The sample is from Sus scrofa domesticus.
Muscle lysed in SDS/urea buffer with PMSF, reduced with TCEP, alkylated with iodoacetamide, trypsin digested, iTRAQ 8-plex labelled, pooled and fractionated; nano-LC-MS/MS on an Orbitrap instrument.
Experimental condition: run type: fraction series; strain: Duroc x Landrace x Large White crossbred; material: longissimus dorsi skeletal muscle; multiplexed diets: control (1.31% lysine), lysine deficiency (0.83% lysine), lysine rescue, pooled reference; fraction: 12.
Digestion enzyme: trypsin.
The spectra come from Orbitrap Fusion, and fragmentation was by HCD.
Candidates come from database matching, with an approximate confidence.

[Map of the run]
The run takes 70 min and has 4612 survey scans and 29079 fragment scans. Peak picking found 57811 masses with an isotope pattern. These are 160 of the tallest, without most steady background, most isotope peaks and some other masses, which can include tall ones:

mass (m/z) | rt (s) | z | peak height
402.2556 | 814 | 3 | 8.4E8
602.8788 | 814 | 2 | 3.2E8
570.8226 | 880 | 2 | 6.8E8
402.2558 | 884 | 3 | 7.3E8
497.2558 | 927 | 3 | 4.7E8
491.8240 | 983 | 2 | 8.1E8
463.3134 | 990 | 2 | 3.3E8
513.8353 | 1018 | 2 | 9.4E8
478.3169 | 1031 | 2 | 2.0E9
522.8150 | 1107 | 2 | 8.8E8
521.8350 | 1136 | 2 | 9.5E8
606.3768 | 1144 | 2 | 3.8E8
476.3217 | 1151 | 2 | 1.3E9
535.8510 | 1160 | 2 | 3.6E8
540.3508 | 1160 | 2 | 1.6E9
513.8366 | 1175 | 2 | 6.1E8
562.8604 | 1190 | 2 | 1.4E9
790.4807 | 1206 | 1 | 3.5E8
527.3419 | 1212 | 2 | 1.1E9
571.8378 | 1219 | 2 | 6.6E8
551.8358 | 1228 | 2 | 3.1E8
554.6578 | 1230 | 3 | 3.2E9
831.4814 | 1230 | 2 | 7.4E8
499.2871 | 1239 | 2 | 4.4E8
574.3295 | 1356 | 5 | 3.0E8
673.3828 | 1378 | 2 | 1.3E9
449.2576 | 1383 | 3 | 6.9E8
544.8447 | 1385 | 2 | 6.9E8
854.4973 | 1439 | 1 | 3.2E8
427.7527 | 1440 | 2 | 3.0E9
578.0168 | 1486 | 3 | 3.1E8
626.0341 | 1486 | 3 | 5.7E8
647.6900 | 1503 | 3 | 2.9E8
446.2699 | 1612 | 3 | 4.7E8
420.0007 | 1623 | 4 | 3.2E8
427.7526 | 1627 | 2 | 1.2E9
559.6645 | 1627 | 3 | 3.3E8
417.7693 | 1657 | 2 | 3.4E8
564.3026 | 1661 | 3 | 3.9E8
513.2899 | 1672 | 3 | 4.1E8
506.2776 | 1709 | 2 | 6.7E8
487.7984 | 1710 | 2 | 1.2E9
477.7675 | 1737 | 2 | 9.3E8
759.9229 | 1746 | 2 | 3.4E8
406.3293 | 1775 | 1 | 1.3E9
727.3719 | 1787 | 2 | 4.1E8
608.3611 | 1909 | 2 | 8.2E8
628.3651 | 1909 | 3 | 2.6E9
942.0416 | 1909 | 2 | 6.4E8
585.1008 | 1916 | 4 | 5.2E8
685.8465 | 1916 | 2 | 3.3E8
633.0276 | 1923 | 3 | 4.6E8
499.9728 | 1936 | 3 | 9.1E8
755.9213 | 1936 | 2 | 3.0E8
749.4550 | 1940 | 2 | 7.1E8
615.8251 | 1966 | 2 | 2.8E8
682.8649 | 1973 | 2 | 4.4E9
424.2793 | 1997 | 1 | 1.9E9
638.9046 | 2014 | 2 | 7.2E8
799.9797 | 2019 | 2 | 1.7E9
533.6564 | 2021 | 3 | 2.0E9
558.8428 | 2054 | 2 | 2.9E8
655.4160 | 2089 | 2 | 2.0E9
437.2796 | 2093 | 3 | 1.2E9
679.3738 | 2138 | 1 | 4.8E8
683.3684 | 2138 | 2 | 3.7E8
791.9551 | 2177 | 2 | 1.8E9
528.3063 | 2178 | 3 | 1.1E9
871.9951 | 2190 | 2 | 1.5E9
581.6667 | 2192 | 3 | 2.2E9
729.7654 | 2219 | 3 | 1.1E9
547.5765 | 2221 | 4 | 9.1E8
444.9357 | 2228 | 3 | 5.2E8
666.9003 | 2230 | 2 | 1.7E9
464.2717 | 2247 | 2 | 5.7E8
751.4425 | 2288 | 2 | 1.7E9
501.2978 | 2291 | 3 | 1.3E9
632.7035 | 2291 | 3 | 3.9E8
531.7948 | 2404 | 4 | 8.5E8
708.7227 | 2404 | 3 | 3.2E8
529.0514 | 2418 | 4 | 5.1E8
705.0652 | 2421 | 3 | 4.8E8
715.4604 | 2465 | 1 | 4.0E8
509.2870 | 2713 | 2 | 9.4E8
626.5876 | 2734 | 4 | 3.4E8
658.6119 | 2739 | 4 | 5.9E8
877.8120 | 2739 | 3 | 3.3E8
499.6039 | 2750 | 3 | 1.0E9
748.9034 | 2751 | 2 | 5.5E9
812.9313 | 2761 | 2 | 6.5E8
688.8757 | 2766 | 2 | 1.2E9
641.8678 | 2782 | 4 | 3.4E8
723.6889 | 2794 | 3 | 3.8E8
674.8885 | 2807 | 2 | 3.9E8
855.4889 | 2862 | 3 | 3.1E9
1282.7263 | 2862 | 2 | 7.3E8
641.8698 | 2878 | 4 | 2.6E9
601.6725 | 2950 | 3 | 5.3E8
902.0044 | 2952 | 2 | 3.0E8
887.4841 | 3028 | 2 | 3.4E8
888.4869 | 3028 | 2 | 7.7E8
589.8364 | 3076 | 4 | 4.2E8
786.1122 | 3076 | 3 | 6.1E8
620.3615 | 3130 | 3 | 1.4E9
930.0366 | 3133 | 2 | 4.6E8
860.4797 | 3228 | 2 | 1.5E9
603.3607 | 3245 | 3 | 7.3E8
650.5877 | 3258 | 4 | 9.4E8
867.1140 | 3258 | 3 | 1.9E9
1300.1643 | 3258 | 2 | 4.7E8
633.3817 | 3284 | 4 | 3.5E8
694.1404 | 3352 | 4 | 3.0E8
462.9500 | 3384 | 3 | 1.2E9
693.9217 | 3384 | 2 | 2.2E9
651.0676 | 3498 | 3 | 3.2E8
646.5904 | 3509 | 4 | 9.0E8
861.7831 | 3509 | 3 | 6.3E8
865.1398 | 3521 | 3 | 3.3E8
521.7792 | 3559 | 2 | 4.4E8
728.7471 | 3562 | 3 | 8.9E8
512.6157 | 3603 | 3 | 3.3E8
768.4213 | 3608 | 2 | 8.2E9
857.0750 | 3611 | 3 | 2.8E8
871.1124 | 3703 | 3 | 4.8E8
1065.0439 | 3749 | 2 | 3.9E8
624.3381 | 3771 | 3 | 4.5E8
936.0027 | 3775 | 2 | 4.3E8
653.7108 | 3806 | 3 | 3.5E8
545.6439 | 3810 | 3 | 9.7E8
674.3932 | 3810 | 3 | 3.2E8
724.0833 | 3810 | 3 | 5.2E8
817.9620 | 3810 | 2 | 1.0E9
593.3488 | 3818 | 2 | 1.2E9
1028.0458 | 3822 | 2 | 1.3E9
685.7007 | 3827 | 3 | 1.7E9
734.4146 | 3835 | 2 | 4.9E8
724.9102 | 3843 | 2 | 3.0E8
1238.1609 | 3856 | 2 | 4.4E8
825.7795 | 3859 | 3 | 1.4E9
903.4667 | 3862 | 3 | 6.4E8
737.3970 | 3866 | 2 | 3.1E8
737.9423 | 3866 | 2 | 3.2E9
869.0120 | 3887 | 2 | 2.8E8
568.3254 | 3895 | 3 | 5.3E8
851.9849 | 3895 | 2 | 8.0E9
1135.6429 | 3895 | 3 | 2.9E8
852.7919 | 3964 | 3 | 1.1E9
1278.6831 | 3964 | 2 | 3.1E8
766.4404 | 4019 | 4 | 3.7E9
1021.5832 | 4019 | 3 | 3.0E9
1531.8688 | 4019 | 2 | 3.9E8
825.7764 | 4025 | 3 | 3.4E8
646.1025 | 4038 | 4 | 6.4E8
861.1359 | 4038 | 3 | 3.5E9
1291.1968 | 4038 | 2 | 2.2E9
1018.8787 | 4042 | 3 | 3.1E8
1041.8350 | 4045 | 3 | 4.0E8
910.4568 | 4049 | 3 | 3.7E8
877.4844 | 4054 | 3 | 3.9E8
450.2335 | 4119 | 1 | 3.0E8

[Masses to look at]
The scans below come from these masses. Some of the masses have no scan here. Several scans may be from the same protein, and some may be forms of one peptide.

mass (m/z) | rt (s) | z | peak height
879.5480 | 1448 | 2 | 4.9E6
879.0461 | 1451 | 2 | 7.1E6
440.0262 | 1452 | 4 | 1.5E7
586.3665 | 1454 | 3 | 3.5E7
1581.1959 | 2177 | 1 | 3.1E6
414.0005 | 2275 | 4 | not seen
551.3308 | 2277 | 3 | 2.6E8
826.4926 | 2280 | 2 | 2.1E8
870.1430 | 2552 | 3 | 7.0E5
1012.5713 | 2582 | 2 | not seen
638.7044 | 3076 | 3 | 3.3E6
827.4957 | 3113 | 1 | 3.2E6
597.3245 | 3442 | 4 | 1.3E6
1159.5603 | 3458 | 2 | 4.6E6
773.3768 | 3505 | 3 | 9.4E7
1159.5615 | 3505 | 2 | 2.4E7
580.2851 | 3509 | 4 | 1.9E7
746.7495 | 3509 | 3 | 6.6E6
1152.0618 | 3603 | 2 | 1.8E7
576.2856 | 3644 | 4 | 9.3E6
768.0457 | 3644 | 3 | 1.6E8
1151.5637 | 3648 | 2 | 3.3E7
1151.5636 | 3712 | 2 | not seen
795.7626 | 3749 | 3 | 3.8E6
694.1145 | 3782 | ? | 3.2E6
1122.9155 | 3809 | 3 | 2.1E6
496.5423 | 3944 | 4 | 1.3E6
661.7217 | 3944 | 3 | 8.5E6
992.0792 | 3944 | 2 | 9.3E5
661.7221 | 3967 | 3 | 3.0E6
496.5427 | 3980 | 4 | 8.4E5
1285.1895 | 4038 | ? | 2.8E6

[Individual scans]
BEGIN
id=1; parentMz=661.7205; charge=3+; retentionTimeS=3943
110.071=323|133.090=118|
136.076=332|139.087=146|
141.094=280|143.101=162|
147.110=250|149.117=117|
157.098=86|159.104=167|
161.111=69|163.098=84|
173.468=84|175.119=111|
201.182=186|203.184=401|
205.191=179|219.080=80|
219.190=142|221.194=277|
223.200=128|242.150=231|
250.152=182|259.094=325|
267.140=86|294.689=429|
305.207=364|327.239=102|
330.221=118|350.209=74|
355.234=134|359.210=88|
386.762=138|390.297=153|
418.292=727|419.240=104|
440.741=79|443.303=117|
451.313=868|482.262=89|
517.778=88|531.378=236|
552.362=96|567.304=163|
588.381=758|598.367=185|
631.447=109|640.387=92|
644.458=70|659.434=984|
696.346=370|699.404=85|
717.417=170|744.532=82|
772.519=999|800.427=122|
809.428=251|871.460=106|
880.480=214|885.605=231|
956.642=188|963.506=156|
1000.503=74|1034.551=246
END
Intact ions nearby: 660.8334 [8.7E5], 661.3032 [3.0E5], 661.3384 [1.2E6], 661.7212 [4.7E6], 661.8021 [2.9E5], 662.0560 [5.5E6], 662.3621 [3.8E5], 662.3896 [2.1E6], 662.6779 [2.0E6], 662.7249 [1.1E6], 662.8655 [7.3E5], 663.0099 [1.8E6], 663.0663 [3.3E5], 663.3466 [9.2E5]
Annotation:
451.313 y1 +K(+304.21)
588.381 y2 +H
294.689 y2(2+)
717.417 y3 +E
359.210 y3(2+)
880.480 y4 +Y
440.741 y4(2+)
418.292 b1 +(+304.21)-I
531.378 b2 +L
659.434 b4 +GA
772.519 b5 +L
885.605 b6 +I
956.642 b7 +A
699.404 y3-H2O
350.209 y3-H2O(2+)
1034.551 y6-CH4SO
390.297 a1
640.387 prec-CH4SO(3+)
219.080 AM(+15.99) internal
242.150 LGA internal
355.234 LGAL internal
110.071 immonium H
136.076 immonium Y
Best match: (+304.21)-ILGALIAM(+15.99)YEHK(+304.21) (confident, 99%)
From: Glucose-6-phosphate isomerase (GPI, P08059)

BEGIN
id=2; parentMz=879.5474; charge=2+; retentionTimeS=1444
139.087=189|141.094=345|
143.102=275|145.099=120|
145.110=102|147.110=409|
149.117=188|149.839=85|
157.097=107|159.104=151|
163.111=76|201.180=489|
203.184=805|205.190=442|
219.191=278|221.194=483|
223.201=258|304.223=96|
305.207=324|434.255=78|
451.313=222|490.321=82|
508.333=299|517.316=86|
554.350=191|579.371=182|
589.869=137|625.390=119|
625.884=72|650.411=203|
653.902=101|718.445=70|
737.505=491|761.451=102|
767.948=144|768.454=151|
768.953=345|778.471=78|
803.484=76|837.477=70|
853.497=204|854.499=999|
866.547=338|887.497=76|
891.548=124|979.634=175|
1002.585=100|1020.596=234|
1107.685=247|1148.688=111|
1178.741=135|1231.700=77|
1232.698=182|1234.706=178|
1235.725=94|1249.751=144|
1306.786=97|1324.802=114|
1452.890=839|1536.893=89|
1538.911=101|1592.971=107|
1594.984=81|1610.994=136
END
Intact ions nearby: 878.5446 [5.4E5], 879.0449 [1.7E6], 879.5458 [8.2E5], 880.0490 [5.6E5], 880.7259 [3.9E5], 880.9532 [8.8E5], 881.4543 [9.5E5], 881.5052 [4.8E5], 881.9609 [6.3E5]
Annotation:
451.313 y1 +K(+304.21)
508.333 y2 +G
579.371 y3 +A
650.411 y4 +A
778.471 y5 +Q
891.548 y6 +L
1020.596 y7 +E
737.505 b1 +(+304.21)-K(+304.21)
866.547 b2 +E
979.634 b3 +L
1107.685 b4 +Q
554.350 b4(2+)
1178.741 b5 +A
589.869 b5(2+)
1249.751 b6 +A
625.390 b6(2+)
1306.786 b7 +G
653.902 b7(2+)
761.451 y5-NH3
1002.585 y7-H2O
Best match: (+304.21)-K(+304.21)ELQAAGK(+304.21) as its M+1 isotope (confident, 99%)
From: Glucose-6-phosphate isomerase (GPI, P08059)

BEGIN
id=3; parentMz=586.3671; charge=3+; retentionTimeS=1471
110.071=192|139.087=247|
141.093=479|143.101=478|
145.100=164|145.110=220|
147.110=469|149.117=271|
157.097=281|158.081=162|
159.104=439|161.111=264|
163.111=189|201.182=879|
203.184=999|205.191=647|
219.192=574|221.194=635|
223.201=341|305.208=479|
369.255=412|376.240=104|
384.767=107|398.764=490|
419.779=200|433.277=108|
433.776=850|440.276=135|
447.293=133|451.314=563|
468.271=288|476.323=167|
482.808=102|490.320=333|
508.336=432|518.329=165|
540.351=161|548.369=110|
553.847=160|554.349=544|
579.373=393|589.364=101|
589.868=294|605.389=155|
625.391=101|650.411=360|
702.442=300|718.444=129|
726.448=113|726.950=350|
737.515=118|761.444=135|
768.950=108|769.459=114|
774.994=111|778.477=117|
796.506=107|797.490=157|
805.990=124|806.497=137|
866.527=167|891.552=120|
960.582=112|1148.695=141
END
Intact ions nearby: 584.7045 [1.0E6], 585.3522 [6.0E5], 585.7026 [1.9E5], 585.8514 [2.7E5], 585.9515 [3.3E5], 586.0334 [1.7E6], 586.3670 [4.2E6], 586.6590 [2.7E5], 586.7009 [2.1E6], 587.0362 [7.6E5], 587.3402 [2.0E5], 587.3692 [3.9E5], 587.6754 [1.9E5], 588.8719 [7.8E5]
Annotation:
451.314 y1 +K(+304.21)
508.336 y2 +G
579.373 y3 +A
650.411 y4 +A
778.477 y5 +Q
891.552 y6 +L
737.515 b1 +(+304.21)-K(+304.21)
369.255 b1(2+)
433.776 b2(2+) +E
490.320 b3(2+) +L
554.349 b4(2+) +Q
589.868 b5(2+) +A
625.391 b6(2+) +A
761.444 y5-NH3
Best match: (+304.21)-K(+304.21)ELQAAGK(+304.21) (confident, 99%)
From: Glucose-6-phosphate isomerase (GPI, P08059)

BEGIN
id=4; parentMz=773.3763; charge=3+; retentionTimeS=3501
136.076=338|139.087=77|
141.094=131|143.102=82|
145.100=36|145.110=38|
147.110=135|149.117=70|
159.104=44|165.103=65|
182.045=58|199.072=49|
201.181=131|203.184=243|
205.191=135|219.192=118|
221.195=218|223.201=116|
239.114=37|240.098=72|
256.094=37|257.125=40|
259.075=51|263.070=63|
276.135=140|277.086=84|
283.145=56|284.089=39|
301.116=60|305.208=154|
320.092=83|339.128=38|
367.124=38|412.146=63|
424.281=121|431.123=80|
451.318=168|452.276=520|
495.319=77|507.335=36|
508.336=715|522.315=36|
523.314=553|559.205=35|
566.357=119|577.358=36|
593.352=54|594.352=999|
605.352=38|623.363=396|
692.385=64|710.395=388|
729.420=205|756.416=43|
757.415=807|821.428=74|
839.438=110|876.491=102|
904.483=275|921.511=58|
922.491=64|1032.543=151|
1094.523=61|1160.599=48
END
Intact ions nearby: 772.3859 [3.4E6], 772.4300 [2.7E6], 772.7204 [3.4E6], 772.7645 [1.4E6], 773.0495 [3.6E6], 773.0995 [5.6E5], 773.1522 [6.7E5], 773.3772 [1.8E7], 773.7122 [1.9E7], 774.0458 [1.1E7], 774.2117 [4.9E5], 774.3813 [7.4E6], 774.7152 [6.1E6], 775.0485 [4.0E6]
Annotation:
451.318 y1 +K(+304.21)
508.336 y2 +G
623.363 y3 +N(+0.98)
710.395 y4 +S
839.438 y5 +E
452.276 b1 +(+304.21)-F
523.314 b2 +A
594.352 b3 +A
757.415 b4 +Y
904.483 b5 +F
1032.543 b6 +Q
1160.599 b7 +Q
605.352 y3-H2O
692.385 y4-H2O
821.428 y5-H2O
1094.523 y8-CH4SO
424.281 a1
495.319 a2
566.357 a3
729.420 a4
876.491 a5
257.125 QQ internal
259.075 M(+15.99)E-H2O internal
263.070 DM(+15.99) internal
276.135 FQ internal
277.086 M(+15.99)E internal
301.116 QGD internal
320.092 GDM(+15.99) internal
136.076 immonium Y
Best match: (+304.21)-FAAYFQQGDM(+15.99)ESN(+0.98)GK(+304.21) (confident, 99%)
From: Glucose-6-phosphate isomerase (GPI, P08059)

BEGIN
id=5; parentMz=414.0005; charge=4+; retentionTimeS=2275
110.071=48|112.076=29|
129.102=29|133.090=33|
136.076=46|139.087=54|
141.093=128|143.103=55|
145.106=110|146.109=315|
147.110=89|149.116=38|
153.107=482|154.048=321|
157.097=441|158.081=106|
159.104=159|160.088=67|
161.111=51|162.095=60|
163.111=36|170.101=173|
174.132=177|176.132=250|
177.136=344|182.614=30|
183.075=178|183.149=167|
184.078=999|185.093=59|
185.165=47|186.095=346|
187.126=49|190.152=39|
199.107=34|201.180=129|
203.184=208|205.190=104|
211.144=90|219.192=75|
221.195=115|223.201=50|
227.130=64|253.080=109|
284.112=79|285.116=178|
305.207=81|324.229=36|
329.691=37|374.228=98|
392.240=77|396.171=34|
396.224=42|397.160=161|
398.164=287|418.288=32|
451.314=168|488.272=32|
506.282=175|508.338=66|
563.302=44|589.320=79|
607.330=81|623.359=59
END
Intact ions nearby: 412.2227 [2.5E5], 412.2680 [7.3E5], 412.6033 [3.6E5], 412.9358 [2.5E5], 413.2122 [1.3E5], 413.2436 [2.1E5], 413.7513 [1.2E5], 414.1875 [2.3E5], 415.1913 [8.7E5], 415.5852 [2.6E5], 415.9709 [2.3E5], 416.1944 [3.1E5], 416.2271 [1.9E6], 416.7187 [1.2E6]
Annotation:
451.314 y1 +K(+304.21)
508.338 y2 +G
623.359 y3 +D
392.240 b1 +(+304.21)-S
506.282 b2 +N
607.330 b3 +T
488.272 b2-H2O
589.320 b3-H2O
305.207 intact tag
Best match: (+304.21)-SNTPILVDGK(+304.21) as its M+1 isotope (probable, 85%); else something else (unlikely, 15%)
From: Glucose-6-phosphate isomerase (GPI, P08059)

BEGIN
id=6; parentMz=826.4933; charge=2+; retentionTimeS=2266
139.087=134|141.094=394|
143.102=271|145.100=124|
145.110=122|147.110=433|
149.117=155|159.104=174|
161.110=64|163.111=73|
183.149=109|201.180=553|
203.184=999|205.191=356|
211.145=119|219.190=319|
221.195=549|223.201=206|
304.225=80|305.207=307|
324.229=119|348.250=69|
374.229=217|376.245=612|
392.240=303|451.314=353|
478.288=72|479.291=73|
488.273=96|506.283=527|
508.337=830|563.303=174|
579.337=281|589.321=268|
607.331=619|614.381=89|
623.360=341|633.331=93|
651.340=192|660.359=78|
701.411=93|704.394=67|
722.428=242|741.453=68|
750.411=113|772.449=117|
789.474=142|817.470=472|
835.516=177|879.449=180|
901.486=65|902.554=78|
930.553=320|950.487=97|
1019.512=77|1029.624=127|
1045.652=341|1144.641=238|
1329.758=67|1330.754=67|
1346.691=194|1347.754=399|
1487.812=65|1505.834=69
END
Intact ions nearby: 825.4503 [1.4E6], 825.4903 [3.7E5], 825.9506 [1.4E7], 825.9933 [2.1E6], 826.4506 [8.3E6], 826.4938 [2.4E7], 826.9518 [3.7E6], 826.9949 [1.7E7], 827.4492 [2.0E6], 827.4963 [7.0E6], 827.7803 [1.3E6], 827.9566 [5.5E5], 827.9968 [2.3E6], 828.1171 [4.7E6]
Annotation:
451.314 y1 +K(+304.21)
508.337 y2 +G
623.360 y3 +D
722.428 y4 +V
835.516 y5 +L
1045.652 y7 +PI
392.240 b1 +(+304.21)-S
506.283 b2 +N
607.331 b3 +T
704.394 b4 +P
817.470 b5 +I
930.553 b6 +L
1029.624 b7 +V
1144.641 b8 +D
488.273 b2-H2O
589.321 b3-H2O
478.288 a2
579.337 a3
789.474 a5
902.554 a6
324.229 PIL internal
Best match: (+304.21)-SNTPILVDGK(+304.21) (confident, 99%)
From: Glucose-6-phosphate isomerase (GPI, P08059)

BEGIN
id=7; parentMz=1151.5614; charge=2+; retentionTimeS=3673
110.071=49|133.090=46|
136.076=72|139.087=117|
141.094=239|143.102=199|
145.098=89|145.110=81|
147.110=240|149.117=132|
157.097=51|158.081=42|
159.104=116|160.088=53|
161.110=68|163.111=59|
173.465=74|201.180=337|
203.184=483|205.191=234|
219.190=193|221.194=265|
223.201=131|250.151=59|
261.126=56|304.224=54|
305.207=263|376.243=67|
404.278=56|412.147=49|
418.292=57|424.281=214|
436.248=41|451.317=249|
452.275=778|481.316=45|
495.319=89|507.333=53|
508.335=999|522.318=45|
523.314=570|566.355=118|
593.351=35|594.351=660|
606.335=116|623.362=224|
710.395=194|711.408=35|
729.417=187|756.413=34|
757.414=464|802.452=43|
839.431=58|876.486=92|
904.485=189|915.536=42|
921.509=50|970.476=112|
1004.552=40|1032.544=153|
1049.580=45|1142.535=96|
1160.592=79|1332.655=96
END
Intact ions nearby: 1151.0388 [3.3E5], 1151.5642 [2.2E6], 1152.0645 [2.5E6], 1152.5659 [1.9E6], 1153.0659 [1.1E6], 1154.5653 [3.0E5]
Against scan 4, the neutral mass is about 16.00 Da lighter. The peaks in common include scan 4's b5, b6, b7, y1, y2, y3, y4 and y5.
Annotation:
451.317 y1 +K(+304.21)
508.335 y2 +G
623.362 y3 +N(+0.98)
710.395 y4 +S
839.431 y5 +E
970.476 y6 +M
1142.535 y8 +GD
452.275 b1 +(+304.21)-F
523.314 b2 +A
594.351 b3 +A
757.414 b4 +Y
904.485 b5 +F
1032.544 b6 +Q
1160.592 b7 +Q
1332.655 b9 +GD
606.335 y3-NH3
424.281 a1
495.319 a2
566.355 a3
729.417 a4
876.486 a5
136.076 immonium Y
Best match: (+304.21)-FAAYFQQGDMESN(+0.98)GK(+304.21) (confident, 99%)
From: Glucose-6-phosphate isomerase (GPI, P08059)

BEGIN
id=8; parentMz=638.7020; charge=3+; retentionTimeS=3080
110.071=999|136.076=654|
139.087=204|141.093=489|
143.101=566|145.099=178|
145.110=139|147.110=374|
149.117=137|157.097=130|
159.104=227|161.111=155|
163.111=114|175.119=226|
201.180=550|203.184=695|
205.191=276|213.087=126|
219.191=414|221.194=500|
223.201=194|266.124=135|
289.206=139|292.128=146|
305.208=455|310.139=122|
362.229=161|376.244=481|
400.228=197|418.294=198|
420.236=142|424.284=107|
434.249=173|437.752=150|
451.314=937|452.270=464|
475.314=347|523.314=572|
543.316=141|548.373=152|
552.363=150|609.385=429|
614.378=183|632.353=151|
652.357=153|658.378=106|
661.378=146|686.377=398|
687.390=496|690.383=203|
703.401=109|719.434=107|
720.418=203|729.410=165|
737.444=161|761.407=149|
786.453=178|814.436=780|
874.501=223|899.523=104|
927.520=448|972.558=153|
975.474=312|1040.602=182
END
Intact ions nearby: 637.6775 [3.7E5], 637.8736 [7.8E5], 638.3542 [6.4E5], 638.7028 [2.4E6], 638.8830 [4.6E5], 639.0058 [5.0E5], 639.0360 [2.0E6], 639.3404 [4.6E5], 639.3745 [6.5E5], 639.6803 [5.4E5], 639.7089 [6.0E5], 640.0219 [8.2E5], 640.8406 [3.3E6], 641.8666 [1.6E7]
Annotation:
451.314 y1 +K(+304.21)
552.363 y2 +T
609.385 y3 +G
737.444 y4 +Q
874.501 y5 +H
437.752 y5(2+)
376.244 b1 +(+304.21)-A
523.314 b2 +F
686.377 b3 +Y
814.436 b4 +Q
927.520 b5 +L
1040.602 b6 +I
719.434 y4-H2O
720.418 y4-NH3
687.390 y9-H2O(2+)
658.378 a3
899.523 a5
266.124 HQ internal
292.128 YQ internal
110.071 immonium H
136.076 immonium Y
Best match: (+304.21)-AFYQLIHQGTK(+304.21) (confident, 99%)
From: Glucose-6-phosphate isomerase (GPI, P08059)

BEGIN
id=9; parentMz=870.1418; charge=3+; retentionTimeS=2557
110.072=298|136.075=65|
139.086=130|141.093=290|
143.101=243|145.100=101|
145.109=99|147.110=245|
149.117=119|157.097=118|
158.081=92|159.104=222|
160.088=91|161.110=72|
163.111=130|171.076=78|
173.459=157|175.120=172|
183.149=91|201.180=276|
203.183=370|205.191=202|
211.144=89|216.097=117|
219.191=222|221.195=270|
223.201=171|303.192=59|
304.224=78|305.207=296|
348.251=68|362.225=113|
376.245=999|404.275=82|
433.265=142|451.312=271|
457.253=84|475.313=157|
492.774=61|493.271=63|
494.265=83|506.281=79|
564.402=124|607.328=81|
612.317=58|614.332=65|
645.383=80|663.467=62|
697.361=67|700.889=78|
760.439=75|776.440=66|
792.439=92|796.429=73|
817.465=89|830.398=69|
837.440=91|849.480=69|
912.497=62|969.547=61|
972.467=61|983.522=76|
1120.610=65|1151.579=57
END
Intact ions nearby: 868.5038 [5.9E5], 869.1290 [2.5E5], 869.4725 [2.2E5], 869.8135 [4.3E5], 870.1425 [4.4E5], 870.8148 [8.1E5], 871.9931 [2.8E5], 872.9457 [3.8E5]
Annotation: no assignments
Best match: no peptide assigned

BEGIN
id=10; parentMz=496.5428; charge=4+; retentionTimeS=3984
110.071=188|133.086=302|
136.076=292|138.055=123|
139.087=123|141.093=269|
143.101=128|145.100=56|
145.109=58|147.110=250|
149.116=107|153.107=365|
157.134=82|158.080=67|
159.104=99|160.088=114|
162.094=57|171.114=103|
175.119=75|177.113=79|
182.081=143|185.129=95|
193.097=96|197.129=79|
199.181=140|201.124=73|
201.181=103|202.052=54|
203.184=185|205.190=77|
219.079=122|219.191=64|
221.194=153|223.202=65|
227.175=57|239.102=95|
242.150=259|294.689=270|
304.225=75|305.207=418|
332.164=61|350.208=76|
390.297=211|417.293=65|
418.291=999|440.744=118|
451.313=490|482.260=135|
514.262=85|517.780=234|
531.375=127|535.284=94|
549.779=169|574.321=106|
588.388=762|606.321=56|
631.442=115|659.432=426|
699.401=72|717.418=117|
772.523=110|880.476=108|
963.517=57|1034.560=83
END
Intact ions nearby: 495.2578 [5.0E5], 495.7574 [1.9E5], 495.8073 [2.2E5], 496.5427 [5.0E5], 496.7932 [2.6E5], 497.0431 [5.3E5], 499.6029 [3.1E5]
The same neutral mass as scan 1, in a different charge state. The peaks in common include that scan's b4, b5, y1, y2, y2(2+), y3, y4 and y4(2+).
Annotation:
451.313 y1 +K(+304.21)
588.388 y2 +H
294.689 y2(2+)
717.418 y3 +E
880.476 y4 +Y
440.744 y4(2+)
514.262 y5(2+) +M(+15.99)
549.779 y6(2+) +A
606.321 y7(2+) +I
418.291 b1 +(+304.21)-I
531.375 b2 +L
659.432 b4 +GA
772.523 b5 +L
699.401 y3-H2O
350.208 y3-H2O(2+)
963.517 y5-CH4SO
482.260 y5-CH4SO(2+)
517.780 y6-CH4SO(2+)
574.321 y7-CH4SO(2+)
390.297 a1
631.442 a4
157.134 AL-CO internal
171.114 LG internal
185.129 AL internal
199.181 LI-CO internal
219.079 AM(+15.99) internal
227.175 LI internal
242.150 LGA internal
332.164 IAM(+15.99) internal
110.071 immonium H
136.076 immonium Y
Best match: (+304.21)-ILGALIAM(+15.99)YEHK(+304.21) (confident, 99%)
From: Glucose-6-phosphate isomerase (GPI, P08059)

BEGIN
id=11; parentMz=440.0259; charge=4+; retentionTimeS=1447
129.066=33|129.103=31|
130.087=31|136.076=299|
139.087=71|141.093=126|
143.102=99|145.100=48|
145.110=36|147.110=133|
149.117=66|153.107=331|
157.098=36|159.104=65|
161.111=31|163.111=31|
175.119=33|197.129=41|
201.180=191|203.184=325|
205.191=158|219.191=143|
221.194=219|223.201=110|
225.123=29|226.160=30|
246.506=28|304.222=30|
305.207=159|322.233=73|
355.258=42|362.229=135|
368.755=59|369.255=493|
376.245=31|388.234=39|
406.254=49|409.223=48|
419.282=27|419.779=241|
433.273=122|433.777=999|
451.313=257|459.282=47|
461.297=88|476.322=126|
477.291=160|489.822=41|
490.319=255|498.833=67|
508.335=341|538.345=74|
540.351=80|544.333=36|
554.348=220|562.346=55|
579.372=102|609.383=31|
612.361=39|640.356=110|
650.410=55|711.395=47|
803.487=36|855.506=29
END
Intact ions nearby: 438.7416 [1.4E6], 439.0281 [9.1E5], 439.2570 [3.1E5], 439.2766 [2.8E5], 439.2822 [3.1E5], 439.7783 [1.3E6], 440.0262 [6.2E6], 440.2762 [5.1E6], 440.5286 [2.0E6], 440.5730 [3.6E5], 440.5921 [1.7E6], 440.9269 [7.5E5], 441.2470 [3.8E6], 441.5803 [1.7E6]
The same neutral mass as scan 3, in a different charge state and at about the same time. Recurring here: scan 3's b1(2+), b2(2+), b3(2+), b4(2+), y1, y2, y3 and y4.
Annotation:
451.313 y1 +K(+304.21)
226.160 y1(2+)
508.335 y2 +G
579.372 y3 +A
650.410 y4 +A
369.255 b1(2+) +(+304.21)-K(+304.21)
433.777 b2(2+) +E
490.319 b3(2+) +L
554.348 b4(2+) +Q
562.346 y3-NH3
Best match: (+304.21)-K(+304.21)ELQAAGK(+304.21) (probable, 90%)
From: Glucose-6-phosphate isomerase (GPI, P08059)

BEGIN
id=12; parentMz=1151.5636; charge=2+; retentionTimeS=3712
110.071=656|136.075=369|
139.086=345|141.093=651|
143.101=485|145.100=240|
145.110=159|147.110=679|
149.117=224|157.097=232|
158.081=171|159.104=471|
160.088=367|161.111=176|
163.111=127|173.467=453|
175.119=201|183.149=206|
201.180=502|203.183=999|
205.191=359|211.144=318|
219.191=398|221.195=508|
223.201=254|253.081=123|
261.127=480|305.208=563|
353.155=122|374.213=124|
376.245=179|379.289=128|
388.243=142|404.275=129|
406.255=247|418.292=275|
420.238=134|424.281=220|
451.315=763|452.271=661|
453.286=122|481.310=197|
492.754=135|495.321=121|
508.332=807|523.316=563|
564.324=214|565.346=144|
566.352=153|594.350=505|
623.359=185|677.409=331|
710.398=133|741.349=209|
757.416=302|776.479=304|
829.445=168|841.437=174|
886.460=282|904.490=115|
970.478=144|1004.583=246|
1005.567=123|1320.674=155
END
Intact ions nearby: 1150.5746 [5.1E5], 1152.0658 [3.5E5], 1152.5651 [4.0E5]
Same precursor as scan 7. Recurring here: that scan's b3, b4, b5, y1, y2, y3, y4 and y6.
Annotation:
451.315 y1 +K(+304.21)
508.332 y2 +G
623.359 y3 +N(+0.98)
710.398 y4 +S
970.478 y6 +ME
523.316 b2 +(+304.21)-FA
594.350 b3 +A
757.416 b4 +Y
904.490 b5 +F
886.460 b5-H2O
424.281 a1
495.321 a2
566.352 a3
136.075 immonium Y
Best match: (+304.21)-FAAYFQQGDMESN(+0.98)GK(+304.21) (confident, 98%)
From: Glucose-6-phosphate isomerase (GPI, P08059)

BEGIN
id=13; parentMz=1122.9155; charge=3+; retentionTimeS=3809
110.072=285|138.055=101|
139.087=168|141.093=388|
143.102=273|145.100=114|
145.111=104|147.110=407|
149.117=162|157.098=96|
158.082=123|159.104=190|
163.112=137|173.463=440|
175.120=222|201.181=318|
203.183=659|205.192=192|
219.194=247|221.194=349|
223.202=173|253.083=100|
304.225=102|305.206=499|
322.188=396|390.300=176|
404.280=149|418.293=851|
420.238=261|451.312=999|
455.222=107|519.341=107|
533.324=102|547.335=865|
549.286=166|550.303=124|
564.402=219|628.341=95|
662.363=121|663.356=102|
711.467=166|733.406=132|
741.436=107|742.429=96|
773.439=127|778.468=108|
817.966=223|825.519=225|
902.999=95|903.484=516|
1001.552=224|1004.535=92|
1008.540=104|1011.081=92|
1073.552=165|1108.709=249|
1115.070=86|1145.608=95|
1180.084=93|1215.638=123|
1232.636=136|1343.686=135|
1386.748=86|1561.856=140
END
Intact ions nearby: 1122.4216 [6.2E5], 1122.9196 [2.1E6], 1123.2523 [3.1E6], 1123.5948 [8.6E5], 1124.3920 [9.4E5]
Annotation:
451.312 y1 +K(+304.21)
564.402 y2 +I
711.467 y3 +F
825.519 y4 +N
1108.709 y7 +GLI
418.293 b1 +(+304.21)-I
547.335 b2 +E
773.439 b4 +PE
1001.552 b6 +LD
1145.608 b8 +GS
1232.636 b9 +S
390.300 a1
519.341 a2
110.072 immonium H
Best match: (+304.21)-IEPELDGSSPVTSHDSSTN(+0.98)GLINFIK(+304.21) (probable, 85%); else something else (unlikely, 15%)
From: Glucose-6-phosphate isomerase (GPI, P08059)

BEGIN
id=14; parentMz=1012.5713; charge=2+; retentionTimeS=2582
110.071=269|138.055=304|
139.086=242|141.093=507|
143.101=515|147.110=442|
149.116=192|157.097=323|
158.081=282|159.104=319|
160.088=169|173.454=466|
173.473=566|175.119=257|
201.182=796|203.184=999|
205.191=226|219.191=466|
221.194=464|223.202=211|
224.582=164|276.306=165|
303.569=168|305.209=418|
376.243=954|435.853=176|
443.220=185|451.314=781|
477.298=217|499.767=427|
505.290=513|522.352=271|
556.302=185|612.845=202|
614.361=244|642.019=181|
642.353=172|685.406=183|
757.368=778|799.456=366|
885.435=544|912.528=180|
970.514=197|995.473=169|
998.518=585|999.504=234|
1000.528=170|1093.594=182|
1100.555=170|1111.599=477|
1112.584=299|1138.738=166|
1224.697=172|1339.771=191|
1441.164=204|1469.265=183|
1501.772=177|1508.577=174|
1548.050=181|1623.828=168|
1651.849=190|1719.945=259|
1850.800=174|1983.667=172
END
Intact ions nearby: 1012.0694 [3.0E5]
Annotation:
451.314 y1 +K(+304.21)
522.352 y2 +A
685.406 y3 +Y
799.456 y4 +N
912.528 y5 +L
376.243 b1 +(+304.21)-A
505.290 b2 +E
642.353 b3 +H
757.368 b4 +D
885.435 b5 +Q
998.518 b6 +L
499.767 b6(2+)
1111.599 b7 +L
556.302 b7(2+)
1224.697 b8 +L
612.845 b8(2+)
1501.772 b10 +NY
1093.594 b7-H2O
477.298 a2
614.361 a3
970.514 a6
110.071 immonium H
305.209 intact tag
Best match: (+304.21)-AEHDQLLLNYAK(+304.21) as its M+1 isotope (confident, 99%)
From: Lamin-B1 (LMNB1, A0A4X1UHX7)

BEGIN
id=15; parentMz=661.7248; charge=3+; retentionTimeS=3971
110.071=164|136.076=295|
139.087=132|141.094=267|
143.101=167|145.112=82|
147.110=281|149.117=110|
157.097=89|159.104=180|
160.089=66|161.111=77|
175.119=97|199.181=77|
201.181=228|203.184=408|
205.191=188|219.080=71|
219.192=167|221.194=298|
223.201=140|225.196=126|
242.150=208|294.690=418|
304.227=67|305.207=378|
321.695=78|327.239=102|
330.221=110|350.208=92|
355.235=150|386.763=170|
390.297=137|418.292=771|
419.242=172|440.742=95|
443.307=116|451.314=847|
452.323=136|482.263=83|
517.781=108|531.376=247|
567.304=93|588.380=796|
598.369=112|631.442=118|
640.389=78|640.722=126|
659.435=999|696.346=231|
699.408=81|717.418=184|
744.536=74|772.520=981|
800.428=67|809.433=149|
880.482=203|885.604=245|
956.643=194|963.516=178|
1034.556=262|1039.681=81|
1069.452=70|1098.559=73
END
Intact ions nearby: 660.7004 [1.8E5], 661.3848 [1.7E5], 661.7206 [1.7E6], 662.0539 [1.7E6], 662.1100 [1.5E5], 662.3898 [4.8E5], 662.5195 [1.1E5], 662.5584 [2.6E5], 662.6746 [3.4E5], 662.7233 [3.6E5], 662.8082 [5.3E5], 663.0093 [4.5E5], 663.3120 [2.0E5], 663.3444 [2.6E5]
Same neutral mass as scan 10, in a different charge state and at about the same time. Recurring here: scan 10's b4, b5, y1, y2, y2(2+), y3, y4 and y4(2+).
Annotation:
451.314 y1 +K(+304.21)
588.380 y2 +H
294.690 y2(2+)
717.418 y3 +E
880.482 y4 +Y
440.742 y4(2+)
1098.559 y6 +AM(+15.99)
418.292 b1 +(+304.21)-I
531.376 b2 +L
659.435 b4 +GA
772.520 b5 +L
885.604 b6 +I
956.643 b7 +A
699.408 y3-H2O
350.208 y3-H2O(2+)
963.516 y5-CH4SO
1034.556 y6-CH4SO
1039.681 b8-CH4SO
390.297 a1
631.442 a4
640.389 prec-CH4SO(3+)
219.080 AM(+15.99) internal
242.150 LGA internal
355.235 LGAL internal
110.071 immonium H
136.076 immonium Y
640.722 prec-CH4SO(3+) isotope
Best match: (+304.21)-ILGALIAM(+15.99)YEHK(+304.21) (confident, 99%)
From: Glucose-6-phosphate isomerase (GPI, P08059)

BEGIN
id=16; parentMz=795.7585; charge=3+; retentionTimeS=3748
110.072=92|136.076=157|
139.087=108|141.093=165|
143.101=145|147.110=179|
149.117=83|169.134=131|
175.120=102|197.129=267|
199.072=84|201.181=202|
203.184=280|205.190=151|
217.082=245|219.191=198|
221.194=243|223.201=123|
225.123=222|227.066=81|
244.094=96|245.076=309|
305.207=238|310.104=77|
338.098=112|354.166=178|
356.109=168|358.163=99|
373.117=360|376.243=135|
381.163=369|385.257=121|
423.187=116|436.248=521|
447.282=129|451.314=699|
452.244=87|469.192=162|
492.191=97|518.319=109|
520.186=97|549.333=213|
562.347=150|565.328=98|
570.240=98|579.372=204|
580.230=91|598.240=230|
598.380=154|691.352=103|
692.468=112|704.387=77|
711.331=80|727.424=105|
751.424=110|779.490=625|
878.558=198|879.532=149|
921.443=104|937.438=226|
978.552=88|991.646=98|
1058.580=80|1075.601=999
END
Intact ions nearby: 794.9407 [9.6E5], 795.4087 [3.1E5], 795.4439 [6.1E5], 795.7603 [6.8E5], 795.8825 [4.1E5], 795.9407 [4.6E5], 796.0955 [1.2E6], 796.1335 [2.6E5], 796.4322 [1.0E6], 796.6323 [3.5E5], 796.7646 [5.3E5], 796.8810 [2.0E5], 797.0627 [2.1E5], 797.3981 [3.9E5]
Annotation:
175.120 y1 +R
385.257 y3 +PI
751.424 y6 +TQH
978.552 y8 +VQ
1075.601 y9 +P
452.244 b1 +(+304.21)-M(+15.99)
565.328 b2 +I
937.438 b5 +PC(+57.02)D
1058.580 y9-NH3
110.072 immonium H
Best match: (+304.21)-M(+15.99)IPC(+57.02)DFLIPVQTQHPIR (confident, 98%)
From: Glucose-6-phosphate isomerase (GPI, P08059)

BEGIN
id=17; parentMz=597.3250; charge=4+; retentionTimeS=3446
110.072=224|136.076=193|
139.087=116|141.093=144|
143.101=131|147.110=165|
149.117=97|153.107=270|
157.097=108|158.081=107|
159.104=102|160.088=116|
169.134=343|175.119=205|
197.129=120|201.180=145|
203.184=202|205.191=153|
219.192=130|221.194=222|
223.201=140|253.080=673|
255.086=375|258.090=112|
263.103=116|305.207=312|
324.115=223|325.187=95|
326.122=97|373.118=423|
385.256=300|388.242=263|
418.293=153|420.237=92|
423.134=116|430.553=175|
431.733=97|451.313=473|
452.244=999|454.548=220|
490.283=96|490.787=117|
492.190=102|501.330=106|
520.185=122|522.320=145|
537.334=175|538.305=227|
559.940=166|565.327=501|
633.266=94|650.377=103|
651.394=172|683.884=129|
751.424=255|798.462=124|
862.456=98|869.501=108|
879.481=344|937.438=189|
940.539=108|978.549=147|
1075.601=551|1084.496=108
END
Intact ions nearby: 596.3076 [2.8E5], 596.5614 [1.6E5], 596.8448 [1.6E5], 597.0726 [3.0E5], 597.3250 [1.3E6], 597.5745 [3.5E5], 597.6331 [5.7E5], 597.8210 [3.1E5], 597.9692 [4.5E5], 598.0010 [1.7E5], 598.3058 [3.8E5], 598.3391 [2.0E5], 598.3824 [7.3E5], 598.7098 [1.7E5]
Annotation:
175.119 y1 +R
385.256 y3 +PI
522.320 y4 +H
650.377 y5 +Q
751.424 y6 +T
879.481 y7 +Q
978.549 y8 +V
1075.601 y9 +P
538.305 y9(2+)
651.394 y11(2+) +LI
862.456 y14(2+) +C(+57.02)DF
452.244 b1 +(+304.21)-M(+15.99)
565.327 b2 +I
937.438 b5 +PC(+57.02)D
1084.496 b6 +F
431.733 y7-NH3(2+)
537.334 a2
325.187 PVQ internal
373.118 PC(+57.02)D internal
423.134 C(+57.02)DF internal
520.185 PC(+57.02)DF internal
110.072 immonium H
Best match: (+304.21)-M(+15.99)IPC(+57.02)DFLIPVQTQHPIR as its M+1 isotope (confident, 99%)
From: Glucose-6-phosphate isomerase (GPI, P08059)

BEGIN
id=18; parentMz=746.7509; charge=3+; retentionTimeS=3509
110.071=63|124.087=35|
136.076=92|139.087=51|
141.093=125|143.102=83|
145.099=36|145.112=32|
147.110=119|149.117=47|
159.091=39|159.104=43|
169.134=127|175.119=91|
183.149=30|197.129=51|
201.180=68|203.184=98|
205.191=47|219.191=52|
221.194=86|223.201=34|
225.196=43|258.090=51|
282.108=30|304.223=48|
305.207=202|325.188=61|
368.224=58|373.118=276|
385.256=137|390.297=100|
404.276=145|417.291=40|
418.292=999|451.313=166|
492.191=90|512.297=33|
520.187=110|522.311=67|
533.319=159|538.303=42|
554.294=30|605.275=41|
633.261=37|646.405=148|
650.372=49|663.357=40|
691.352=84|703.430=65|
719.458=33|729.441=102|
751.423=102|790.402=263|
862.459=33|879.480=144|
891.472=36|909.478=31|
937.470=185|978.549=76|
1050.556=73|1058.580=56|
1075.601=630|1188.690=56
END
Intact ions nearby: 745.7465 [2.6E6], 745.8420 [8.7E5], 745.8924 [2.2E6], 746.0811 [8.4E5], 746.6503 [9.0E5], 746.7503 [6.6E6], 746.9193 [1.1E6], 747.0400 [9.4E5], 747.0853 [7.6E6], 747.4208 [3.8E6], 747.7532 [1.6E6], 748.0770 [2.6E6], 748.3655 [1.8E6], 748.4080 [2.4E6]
Relative to scan 16, the neutral mass is about 147.02 Da lighter. Shared peaks include that scan's y1, y3, y6, y8 and y9. Shifted by that mass: that scan's b5 to 790.402 (b4 here).
Annotation:
175.119 y1 +R
385.256 y3 +PI
522.311 y4 +H
650.372 y5 +Q
751.423 y6 +T
879.480 y7 +Q
978.549 y8 +V
1075.601 y9 +P
538.303 y9(2+)
1188.690 y10 +I
862.459 y14(2+)
418.292 b1 +(+304.21)-I
790.402 b4 +PC(+57.02)D
937.470 b5 +F
1050.556 b6 +L
368.224 y3-NH3
1058.580 y9-NH3
390.297 a1
909.478 a5
169.134 PV-CO internal
197.129 PV internal
258.090 PC(+57.02) internal
325.188 PVQ internal
373.118 PC(+57.02)D internal
520.187 PC(+57.02)DF internal
554.294 PVQTQ internal
691.352 PVQTQH internal
110.071 immonium H
Best match: (+304.21)-IPC(+57.02)DFLIPVQTQHPIR (confident, 99%)
From: Glucose-6-phosphate isomerase (GPI, P08059)

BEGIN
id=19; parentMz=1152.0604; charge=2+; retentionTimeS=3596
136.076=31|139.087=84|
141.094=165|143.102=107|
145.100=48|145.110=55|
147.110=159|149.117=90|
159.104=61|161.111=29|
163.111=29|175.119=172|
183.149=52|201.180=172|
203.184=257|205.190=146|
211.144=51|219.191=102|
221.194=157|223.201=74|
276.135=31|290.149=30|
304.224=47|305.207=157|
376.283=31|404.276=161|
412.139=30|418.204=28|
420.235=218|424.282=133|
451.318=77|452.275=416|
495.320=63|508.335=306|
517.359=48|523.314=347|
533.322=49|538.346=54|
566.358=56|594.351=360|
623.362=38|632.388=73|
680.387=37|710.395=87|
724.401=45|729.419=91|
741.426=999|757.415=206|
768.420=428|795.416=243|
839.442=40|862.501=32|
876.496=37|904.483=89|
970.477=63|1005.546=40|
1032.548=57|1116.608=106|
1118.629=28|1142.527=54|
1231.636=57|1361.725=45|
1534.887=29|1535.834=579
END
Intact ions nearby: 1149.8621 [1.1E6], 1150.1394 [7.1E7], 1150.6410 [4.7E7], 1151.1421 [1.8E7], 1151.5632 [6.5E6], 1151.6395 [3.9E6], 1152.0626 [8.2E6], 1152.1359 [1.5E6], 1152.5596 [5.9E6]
Annotation:
451.318 y1 +K(+304.21)
508.335 y2 +G
623.362 y3 +N(+0.98)
710.395 y4 +S
839.442 y5 +E
970.477 y6 +M
1142.527 y8 +GD
452.275 b1 +(+304.21)-F
523.314 b2 +A
594.351 b3 +A
757.415 b4 +Y
904.483 b5 +F
1032.548 b6 +Q
424.282 a1
495.320 a2
566.358 a3
729.419 a4
136.076 immonium Y
Best match: (+304.21)-FAAYFQQGDMESN(+0.98)GK(+304.21) as its M+1 isotope (probable, 90%)
From: Glucose-6-phosphate isomerase (GPI, P08059)

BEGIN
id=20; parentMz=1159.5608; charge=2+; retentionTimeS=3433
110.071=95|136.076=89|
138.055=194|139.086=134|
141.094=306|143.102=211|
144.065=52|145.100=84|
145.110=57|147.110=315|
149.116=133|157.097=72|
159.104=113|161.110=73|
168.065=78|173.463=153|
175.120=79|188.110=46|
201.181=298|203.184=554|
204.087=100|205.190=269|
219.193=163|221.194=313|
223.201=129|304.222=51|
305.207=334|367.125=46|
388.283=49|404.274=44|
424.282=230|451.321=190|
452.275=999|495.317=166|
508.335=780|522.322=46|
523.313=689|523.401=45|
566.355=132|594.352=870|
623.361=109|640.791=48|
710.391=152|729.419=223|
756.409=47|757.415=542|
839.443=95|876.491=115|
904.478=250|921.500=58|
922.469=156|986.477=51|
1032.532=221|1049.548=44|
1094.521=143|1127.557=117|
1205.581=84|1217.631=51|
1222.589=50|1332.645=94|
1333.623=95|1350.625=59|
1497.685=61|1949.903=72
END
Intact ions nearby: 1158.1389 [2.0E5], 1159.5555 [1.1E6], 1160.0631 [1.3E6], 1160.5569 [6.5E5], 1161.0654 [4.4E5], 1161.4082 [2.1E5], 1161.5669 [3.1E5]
Same neutral mass as scan 4, in a different charge state. The peaks in common include that scan's b4, b5, b6, y1, y2, y3, y4 and y5.
Annotation:
451.321 y1 +K(+304.21)
508.335 y2 +G
623.361 y3 +N(+0.98)
710.391 y4 +S
839.443 y5 +E
986.477 y6 +M(+15.99)
452.275 b1 +(+304.21)-F
523.313 b2 +A
594.352 b3 +A
757.415 b4 +Y
904.478 b5 +F
1032.532 b6 +Q
1217.631 b8 +QG
1332.645 b9 +D
922.469 y6-CH4SO
1094.521 y8-CH4SO
1350.625 y10-CH4SO
424.282 a1
495.317 a2
566.355 a3
729.419 a4
876.491 a5
1127.557 prec-CH4SO(2+)
136.076 immonium Y
Best match: (+304.21)-FAAYFQQGDM(+15.99)ESN(+0.98)GK(+304.21) (confident, 99%)
From: Glucose-6-phosphate isomerase (GPI, P08059)

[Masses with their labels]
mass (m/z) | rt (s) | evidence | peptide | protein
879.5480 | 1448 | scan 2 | (+304.21)-K(+304.21)ELQAAGK(+304.21) as its M+1 isotope | GPI
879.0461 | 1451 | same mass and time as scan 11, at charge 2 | (+304.21)-K(+304.21)ELQAAGK(+304.21) | GPI
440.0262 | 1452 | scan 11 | (+304.21)-K(+304.21)ELQAAGK(+304.21) | GPI
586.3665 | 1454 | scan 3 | (+304.21)-K(+304.21)ELQAAGK(+304.21) | GPI
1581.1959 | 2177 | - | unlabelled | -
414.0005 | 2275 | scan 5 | (+304.21)-SNTPILVDGK(+304.21) as its M+1 isotope | GPI
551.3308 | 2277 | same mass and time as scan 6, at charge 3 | (+304.21)-SNTPILVDGK(+304.21) | GPI
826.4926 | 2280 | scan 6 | (+304.21)-SNTPILVDGK(+304.21) | GPI
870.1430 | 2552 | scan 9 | unlabelled | -
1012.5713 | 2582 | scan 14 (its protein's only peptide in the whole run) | (+304.21)-AEHDQLLLNYAK(+304.21) as its M+1 isotope | LMNB1 (rests on one peptide)
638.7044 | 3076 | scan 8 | (+304.21)-AFYQLIHQGTK(+304.21) | GPI
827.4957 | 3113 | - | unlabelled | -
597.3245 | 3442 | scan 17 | (+304.21)-M(+15.99)IPC(+57.02)DFLIPVQTQHPIR as its M+1 isotope | GPI
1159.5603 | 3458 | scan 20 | (+304.21)-FAAYFQQGDM(+15.99)ESN(+0.98)GK(+304.21) | GPI
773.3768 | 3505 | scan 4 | (+304.21)-FAAYFQQGDM(+15.99)ESN(+0.98)GK(+304.21) | GPI
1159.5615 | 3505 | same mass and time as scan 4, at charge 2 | (+304.21)-FAAYFQQGDM(+15.99)ESN(+0.98)GK(+304.21) | GPI
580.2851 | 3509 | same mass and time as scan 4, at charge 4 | (+304.21)-FAAYFQQGDM(+15.99)ESN(+0.98)GK(+304.21) | GPI
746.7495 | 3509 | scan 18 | (+304.21)-IPC(+57.02)DFLIPVQTQHPIR | GPI
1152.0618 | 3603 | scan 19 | (+304.21)-FAAYFQQGDMESN(+0.98)GK(+304.21) as its M+1 isotope | GPI
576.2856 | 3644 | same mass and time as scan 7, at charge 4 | (+304.21)-FAAYFQQGDMESN(+0.98)GK(+304.21) | GPI
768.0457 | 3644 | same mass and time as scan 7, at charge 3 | (+304.21)-FAAYFQQGDMESN(+0.98)GK(+304.21) | GPI
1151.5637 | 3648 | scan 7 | (+304.21)-FAAYFQQGDMESN(+0.98)GK(+304.21) | GPI
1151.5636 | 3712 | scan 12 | (+304.21)-FAAYFQQGDMESN(+0.98)GK(+304.21) | GPI
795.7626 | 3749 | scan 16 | (+304.21)-M(+15.99)IPC(+57.02)DFLIPVQTQHPIR | GPI
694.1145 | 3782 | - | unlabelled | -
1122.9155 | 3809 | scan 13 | (+304.21)-IEPELDGSSPVTSHDSSTN(+0.98)GLINFIK(+304.21) | GPI
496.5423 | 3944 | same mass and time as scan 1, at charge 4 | (+304.21)-ILGALIAM(+15.99)YEHK(+304.21) | GPI
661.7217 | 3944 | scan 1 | (+304.21)-ILGALIAM(+15.99)YEHK(+304.21) | GPI
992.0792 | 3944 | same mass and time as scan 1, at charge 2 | (+304.21)-ILGALIAM(+15.99)YEHK(+304.21) | GPI
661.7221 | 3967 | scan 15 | (+304.21)-ILGALIAM(+15.99)YEHK(+304.21) | GPI
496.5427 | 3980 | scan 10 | (+304.21)-ILGALIAM(+15.99)YEHK(+304.21) | GPI
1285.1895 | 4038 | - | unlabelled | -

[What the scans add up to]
- Scans 1, 2, 3, 4, 5, 6, 7, 8, 10, 11, 12, 13, 15, 16, 17, 18, 19 and 20: 8 peptides of Glucose-6-phosphate isomerase (GPI, P08059). These scans cover residues 107-116, 348-362, 390-417, 447-454, 486-497 and 525-550 of its 558 residues.